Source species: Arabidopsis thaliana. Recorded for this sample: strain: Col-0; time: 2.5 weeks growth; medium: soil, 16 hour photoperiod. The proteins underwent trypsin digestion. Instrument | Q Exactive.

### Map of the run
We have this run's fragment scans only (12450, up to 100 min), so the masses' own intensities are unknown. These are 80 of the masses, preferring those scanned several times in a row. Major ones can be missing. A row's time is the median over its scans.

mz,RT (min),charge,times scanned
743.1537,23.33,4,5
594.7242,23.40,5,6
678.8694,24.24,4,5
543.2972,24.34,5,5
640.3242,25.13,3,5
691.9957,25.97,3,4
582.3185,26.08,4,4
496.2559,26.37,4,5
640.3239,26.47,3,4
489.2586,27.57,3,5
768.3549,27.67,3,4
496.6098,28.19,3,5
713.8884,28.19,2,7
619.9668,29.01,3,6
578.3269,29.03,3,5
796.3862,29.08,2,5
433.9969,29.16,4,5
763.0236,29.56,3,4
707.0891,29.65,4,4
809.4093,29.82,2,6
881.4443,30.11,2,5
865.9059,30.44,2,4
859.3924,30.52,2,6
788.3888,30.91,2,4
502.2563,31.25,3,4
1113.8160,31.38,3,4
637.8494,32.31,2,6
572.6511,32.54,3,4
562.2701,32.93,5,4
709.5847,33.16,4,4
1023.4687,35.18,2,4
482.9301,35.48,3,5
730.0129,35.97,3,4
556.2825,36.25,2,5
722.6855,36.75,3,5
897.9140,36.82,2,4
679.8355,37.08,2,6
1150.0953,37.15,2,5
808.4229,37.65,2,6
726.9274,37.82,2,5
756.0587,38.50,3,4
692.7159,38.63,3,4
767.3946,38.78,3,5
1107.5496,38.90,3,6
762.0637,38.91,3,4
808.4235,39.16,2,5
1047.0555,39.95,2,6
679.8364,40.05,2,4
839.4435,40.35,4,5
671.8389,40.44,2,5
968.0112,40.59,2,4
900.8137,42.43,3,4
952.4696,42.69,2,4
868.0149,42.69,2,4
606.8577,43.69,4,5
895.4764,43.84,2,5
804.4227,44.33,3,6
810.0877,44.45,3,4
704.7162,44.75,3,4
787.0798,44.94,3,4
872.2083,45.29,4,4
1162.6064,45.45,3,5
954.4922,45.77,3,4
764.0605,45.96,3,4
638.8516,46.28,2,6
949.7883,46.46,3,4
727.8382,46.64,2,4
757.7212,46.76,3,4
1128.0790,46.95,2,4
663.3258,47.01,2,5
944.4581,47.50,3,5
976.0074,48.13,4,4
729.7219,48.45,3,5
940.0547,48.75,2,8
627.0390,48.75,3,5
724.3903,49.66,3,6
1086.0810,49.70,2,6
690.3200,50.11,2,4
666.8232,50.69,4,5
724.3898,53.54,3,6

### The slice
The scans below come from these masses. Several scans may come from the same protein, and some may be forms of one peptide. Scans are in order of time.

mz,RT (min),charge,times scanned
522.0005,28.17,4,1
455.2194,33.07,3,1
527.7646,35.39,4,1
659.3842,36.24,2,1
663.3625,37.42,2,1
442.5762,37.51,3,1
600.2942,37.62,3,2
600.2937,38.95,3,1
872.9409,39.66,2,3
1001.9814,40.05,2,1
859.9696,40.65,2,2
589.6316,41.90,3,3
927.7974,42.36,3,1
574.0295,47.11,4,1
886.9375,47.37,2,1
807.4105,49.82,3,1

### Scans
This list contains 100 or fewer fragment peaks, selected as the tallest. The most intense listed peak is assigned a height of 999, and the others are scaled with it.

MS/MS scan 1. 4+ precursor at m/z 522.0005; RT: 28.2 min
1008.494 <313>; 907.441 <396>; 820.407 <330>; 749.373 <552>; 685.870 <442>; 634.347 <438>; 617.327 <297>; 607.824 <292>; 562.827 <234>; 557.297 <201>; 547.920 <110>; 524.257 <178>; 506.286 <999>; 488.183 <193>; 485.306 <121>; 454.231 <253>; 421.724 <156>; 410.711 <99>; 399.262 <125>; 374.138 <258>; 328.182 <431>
Fragment annotation: 506.286 y4, 634.347 y5, 749.373 y6, 820.407 y7, 410.711 y7 2+, 907.441 y8, 454.231 y8 2+, 1008.494 y9, 328.182 b3, 617.327 y5-NH3, 374.138 internal PEM[Oxidation], 488.183 internal PEM[Oxidation]N
First choice: LVDVPEM[Oxidation]NYTSADQPHPR, probability 90%
From: Long chain acyl-CoA synthetase 6, peroxisomal (LACS6, Q8LPS1)

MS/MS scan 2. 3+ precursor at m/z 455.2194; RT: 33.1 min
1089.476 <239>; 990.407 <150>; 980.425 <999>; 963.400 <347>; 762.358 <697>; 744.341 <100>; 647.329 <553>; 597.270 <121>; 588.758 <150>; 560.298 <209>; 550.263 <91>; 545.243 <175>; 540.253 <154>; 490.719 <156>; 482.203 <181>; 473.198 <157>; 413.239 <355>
Fragment annotation: 560.298 y4, 647.329 y5, 762.358 y6, 980.425 y7, 490.719 y7 2+, 540.253 y8 2+, 597.270 y9 2+, 744.341 y6-H2O, 963.400 y7-NH3, 482.203 y7-NH3 2+, 588.758 y9-NH3 2+
First choice: GLNVW[Dioxidation]DSFTHR, probability 90%
From: Myrosinase 1 (TGG1, P37702)

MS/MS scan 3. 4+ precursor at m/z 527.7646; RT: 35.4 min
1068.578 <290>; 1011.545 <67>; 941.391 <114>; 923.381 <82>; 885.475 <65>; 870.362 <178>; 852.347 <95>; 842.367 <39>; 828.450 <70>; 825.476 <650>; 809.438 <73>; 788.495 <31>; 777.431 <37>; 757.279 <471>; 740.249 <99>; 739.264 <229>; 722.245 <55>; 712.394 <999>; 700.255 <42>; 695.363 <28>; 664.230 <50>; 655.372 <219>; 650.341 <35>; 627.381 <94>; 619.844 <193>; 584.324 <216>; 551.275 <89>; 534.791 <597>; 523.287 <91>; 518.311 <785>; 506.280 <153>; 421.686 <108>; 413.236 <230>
Fragment annotation: none
First choice: no peptide assigned

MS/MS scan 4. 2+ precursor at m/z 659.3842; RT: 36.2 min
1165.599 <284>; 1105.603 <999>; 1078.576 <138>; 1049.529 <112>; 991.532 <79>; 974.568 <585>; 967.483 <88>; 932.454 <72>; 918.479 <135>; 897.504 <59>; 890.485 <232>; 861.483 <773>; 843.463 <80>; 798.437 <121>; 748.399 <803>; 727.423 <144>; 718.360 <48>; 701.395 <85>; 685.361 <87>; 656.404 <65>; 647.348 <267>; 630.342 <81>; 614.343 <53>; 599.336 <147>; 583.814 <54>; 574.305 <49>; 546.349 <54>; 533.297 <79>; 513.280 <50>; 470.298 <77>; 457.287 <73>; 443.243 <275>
Fragment annotation: 647.348 y6, 748.399 y7, 861.483 y8, 974.568 y9, 1105.603 y10, 457.287 b4
First choice: LVMLLTNSASIR, probability 99%
From: Lysine--tRNA ligase, chloroplastic/mitochondrial (OVA5, Q9LJE2)

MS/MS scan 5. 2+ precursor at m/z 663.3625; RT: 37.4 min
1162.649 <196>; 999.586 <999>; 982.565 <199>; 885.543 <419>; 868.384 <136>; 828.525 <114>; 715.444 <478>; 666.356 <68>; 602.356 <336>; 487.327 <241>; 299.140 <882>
Fragment annotation: 487.327 y5, 602.356 y6, 715.444 y7, 828.525 y8, 885.543 y9, 999.586 y10, 1162.649 y11, 982.565 y10-NH3, 299.140 a2
First choice: YYNGLIDGLVAK, probability 99%
From: Myrosinase 1 (TGG1, P37702)

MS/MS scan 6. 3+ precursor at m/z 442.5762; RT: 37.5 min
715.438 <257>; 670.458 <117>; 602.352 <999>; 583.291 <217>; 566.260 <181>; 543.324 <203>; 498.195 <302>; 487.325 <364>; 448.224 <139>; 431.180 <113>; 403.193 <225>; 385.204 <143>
Same neutral mass as scan 5, in a different charge state and at about the same time. Shared peaks include scan 5's y5, y6 and y7.
Fragment annotation: 487.325 y5, 602.352 y6, 715.438 y7, 498.195 b4
First choice: YYNGLIDGLVAK, probability 90%
From: Myrosinase 1 (TGG1, P37702)

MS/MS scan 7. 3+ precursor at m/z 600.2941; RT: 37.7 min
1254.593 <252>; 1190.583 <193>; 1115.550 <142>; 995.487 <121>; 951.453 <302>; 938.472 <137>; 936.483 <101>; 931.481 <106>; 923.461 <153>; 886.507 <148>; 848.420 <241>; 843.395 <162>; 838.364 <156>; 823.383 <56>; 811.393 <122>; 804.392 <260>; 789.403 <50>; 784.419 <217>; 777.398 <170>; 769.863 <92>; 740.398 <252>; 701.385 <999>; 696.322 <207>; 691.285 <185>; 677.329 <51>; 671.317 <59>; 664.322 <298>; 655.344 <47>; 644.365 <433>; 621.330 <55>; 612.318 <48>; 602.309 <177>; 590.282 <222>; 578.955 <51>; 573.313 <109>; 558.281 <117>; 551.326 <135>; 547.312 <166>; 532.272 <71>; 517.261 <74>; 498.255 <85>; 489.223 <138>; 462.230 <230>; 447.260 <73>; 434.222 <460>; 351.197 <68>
Fragment annotation: 434.222 y4, 547.312 y5, 644.365 y6, 701.385 y7, 351.197 y7 2+, 848.420 y8, 995.487 y9, 498.255 y9 2+, 1254.593 y11, 696.322 y12 2+, 769.863 y13 2+, 843.395 y14 2+, 602.309 b5, 804.392 b6, 951.453 b7, 784.419 y8-CH4SO, 590.282 y10-H2O 2+, 1190.583 y11-CH4SO, 811.393 y14-CH4SO 2+, 923.461 a7, 489.223 internal FFHG
First choice: IFFHGW[Oxidation]FM[Oxidation]GPLTEGK, probability 90%
From: Myrosinase 1 (TGG1, P37702)

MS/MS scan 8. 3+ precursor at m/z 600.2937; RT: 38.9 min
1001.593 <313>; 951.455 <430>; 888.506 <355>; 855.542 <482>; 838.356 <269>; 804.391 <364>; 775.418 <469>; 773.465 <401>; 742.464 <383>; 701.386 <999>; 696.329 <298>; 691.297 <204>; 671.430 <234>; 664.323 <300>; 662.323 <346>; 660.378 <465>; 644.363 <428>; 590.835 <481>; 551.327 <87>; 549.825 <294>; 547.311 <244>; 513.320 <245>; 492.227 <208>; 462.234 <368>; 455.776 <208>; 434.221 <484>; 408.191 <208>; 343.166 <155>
Same precursor as scan 7. Recurring here: that scan's b6, b7, y4, y5, y6, y7 and y12 2+.
Fragment annotation: 434.221 y4, 547.311 y5, 644.363 y6, 701.386 y7, 696.329 y12 2+, 804.391 b6, 951.455 b7, 664.323 y12-CH4SO 2+
First choice: IFFHGW[Oxidation]FM[Oxidation]GPLTEGK, probability 55%; or IFFH[Oxidation]GWFM[Oxidation]GPLTEGK, probability 20%
Same sequence; the site is what is uncertain.
From: Myrosinase 1 (TGG1, P37702), if the peptide is right

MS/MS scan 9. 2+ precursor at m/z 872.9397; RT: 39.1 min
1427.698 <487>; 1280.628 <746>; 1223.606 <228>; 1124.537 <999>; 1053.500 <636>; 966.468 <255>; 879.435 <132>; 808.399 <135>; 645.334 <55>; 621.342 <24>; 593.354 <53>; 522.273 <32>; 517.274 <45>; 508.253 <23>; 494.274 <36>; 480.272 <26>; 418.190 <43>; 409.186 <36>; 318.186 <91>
Fragment annotation: 517.274 y5, 645.334 y6, 808.399 y7, 879.435 y8, 966.468 y9, 1053.500 y10, 1124.537 y11, 1223.606 y12, 1280.628 y13, 1427.698 y14, 318.186 b3, 522.273 b5, 621.342 b6
First choice: GFIFGVASSAYQVEGGR, probability 99%
From: Myrosinase 1 (TGG1, P37702)

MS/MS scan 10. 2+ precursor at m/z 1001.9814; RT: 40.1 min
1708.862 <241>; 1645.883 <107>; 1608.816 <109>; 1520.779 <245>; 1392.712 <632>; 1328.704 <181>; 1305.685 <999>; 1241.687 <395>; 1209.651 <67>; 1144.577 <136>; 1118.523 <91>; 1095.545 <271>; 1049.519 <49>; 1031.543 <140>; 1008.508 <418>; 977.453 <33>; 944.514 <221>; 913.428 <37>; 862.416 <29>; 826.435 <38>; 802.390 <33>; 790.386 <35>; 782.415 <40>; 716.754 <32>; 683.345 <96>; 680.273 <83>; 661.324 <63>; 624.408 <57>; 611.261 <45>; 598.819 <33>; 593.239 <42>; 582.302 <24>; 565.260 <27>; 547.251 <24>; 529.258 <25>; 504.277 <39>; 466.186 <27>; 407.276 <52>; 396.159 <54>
Fragment annotation: 683.345 y5, 782.415 y6, 1008.508 y8, 1095.545 y9, 1305.685 y11, 1392.712 y12, 1520.779 y14, 1708.862 y16, 396.159 b3, 611.261 b6, 944.514 y8-CH4SO, 1031.543 y9-CH4SO, 1241.687 y11-CH4SO, 547.251 b6-CH4SO, 593.239 b6-H2O, 680.273 b7-H2O, 977.453 b10-H2O
First choice: FM[Oxidation]TSGASPLSPEVM[Oxidation]EFLK, probability 99%
From: Long chain acyl-CoA synthetase 6, peroxisomal (LACS6, Q8LPS1)

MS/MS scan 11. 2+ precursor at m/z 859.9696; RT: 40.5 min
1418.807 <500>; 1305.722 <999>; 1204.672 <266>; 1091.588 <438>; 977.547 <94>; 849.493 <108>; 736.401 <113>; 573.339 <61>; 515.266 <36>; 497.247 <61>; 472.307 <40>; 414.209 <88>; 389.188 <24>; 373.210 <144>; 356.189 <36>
Fragment annotation: 573.339 y5, 736.401 y6, 849.493 y7, 977.547 y8, 1091.588 y9, 1204.672 y10, 1305.722 y11, 1418.807 y12, 515.266 b4, 497.247 b4-H2O
First choice: NWITINQLYTVPTR, probability 99%
From: Myrosinase 1 (TGG1, P37702)

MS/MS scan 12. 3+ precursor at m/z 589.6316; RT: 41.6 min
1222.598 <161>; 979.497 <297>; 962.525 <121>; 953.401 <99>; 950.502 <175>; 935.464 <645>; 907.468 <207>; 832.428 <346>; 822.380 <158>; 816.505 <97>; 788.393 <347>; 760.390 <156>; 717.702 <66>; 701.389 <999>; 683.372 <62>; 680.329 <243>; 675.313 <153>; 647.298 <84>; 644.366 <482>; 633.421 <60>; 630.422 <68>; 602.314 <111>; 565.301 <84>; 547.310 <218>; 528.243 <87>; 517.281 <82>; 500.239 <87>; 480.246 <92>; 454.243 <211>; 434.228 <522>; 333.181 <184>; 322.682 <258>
Relative to scan 7, this peptide measures about 31.99 Da lighter. Recurring here: scan 7's b5, y4, y5, y6 and y7. Shifted by that mass, divided by the ion's charge: that scan's y11 to 1222.598, y12 2+ to 680.329.
Fragment annotation: 333.181 y3, 434.228 y4, 547.310 y5, 644.366 y6, 322.682 y6 2+, 701.389 y7, 832.428 y8, 979.497 y9, 1222.598 y11, 680.329 y12 2+, 602.314 b5, 788.393 b6, 935.464 b7, 683.372 y7-H2O, 907.468 a7
First choice: IFFHGWFMGPLTEGK, probability 99%
From: Myrosinase 1 (TGG1, P37702)

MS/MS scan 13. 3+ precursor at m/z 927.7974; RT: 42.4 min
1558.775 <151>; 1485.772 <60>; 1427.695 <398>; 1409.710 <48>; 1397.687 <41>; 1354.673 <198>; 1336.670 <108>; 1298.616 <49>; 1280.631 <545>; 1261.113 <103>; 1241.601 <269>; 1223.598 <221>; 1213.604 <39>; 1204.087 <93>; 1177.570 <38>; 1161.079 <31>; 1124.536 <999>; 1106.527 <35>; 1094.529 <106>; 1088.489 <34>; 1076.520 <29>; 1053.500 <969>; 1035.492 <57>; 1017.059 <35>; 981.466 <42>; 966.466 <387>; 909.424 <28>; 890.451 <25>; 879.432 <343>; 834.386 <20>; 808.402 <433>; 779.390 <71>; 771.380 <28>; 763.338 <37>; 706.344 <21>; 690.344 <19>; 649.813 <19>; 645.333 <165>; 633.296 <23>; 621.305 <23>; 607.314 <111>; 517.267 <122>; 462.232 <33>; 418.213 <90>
Relative to scan 9, this peptide measures about 1036.51 Da heavier. The peaks in common include scan 9's y7, y8, y9, y10, y11, y12, y13 and y14. Moved by the same mass: scan 9's b3 to 1354.673 (b12 here), b5 to 1558.775 (b14 here).
Fragment annotation: 418.213 y4, 517.267 y5, 645.333 y6, 808.402 y7, 879.432 y8, 966.466 y9, 1053.500 y10, 1124.536 y11, 1223.598 y12, 1280.631 y13, 1427.695 y14, 1204.087 y23 2+, 1261.113 y24 2+, 462.232 b4, 633.296 b6, 909.424 b8, 1094.529 b10, 1241.601 b11, 621.305 b11 2+, 1354.673 b12, 1558.775 b14, 1035.492 y10-H2O, 1106.527 y11-H2O, 763.338 b7-NH3, 1076.520 b10-H2O, 1336.670 b12-H2O, 771.380 b14-NH3 2+, 1213.604 a11
First choice: LFNSGNFEKGFIFGVASSAYQVEGGR, probability 99%
From: Myrosinase 1 (TGG1, P37702)

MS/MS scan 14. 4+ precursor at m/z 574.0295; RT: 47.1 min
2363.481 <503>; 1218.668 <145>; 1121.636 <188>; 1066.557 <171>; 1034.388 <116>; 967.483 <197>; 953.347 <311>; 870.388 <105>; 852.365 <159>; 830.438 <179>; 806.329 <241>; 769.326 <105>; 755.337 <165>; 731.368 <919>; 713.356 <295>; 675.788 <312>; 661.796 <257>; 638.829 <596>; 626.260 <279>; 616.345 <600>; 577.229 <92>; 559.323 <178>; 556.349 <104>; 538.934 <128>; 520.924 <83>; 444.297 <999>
Fragment annotation: none
First choice: no confident match

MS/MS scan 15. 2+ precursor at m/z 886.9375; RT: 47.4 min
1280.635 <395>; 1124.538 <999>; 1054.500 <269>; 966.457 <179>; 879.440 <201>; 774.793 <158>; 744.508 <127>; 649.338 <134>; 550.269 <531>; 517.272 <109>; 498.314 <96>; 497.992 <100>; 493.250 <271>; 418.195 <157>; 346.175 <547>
Fragment annotation: 517.272 y5, 879.440 y8, 966.457 y9, 1124.538 y11, 1280.635 y13, 346.175 b3, 493.250 b4, 550.269 b5, 649.338 b6
First choice: [Formyl]-GFIFGVASSAYQVEGGR, probability 40%
From: Myrosinase 1 (TGG1, P37702), if the peptide is right

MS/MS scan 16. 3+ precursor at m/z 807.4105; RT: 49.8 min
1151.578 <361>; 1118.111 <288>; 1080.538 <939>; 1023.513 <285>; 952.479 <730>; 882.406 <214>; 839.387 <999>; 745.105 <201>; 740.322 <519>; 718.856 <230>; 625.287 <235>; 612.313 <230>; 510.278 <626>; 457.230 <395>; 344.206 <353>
Fragment annotation: 625.287 y5, 740.322 y6, 839.387 y7, 952.479 y8, 1023.513 y9, 1080.538 y10, 1151.578 y11, 457.230 b4
First choice: DLLDISPTLTEAAGAIVDDSFTR, probability 90%
From: Glycerol-3-phosphate acyltransferase 9 (GPAT9, Q8GWG0)

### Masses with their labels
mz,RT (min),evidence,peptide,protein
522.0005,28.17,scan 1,LVDVPEM[Oxidation]NYTSADQPHPR,LACS6
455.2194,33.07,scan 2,GLNVW[Dioxidation]DSFTHR,TGG1
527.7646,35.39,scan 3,no label,-
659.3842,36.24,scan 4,LVMLLTNSASIR,OVA5
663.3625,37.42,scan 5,YYNGLIDGLVAK,TGG1
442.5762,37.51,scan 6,YYNGLIDGLVAK,TGG1
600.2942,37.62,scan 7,IFFHGW[Oxidation]FM[Oxidation]GPLTEGK,TGG1
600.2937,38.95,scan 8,IFFHGW[Oxidation]FM[Oxidation]GPLTEGK (uncertain),"TGG1, if the peptide is right"
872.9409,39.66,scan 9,GFIFGVASSAYQVEGGR,TGG1
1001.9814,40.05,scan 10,FM[Oxidation]TSGASPLSPEVM[Oxidation]EFLK,LACS6
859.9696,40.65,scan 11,NWITINQLYTVPTR,TGG1
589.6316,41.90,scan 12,IFFHGWFMGPLTEGK,TGG1
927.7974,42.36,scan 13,LFNSGNFEKGFIFGVASSAYQVEGGR,TGG1
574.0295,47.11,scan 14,no label,-
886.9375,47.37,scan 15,[Formyl]-GFIFGVASSAYQVEGGR (only a guess),"TGG1, if the peptide is right"
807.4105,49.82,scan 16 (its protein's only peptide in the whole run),DLLDISPTLTEAAGAIVDDSFTR,GPAT9 (rests on one peptide)

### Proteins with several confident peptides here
- Scans 1 and 10: 2 peptides of Long chain acyl-CoA synthetase 6, peroxisomal (LACS6, Q8LPS1). These scans cover residues 420-437 and 481-498 of its 701 residues.
- Scans 2, 5, 6, 7, 9, 11, 12 and 13: 6 peptides of Myrosinase 1 (TGG1, P37702). These scans cover residues 37-62, 65-75, 138-149, 199-212 and 298-312 of its 541 residues. Scans 8 and 15 may belong here too.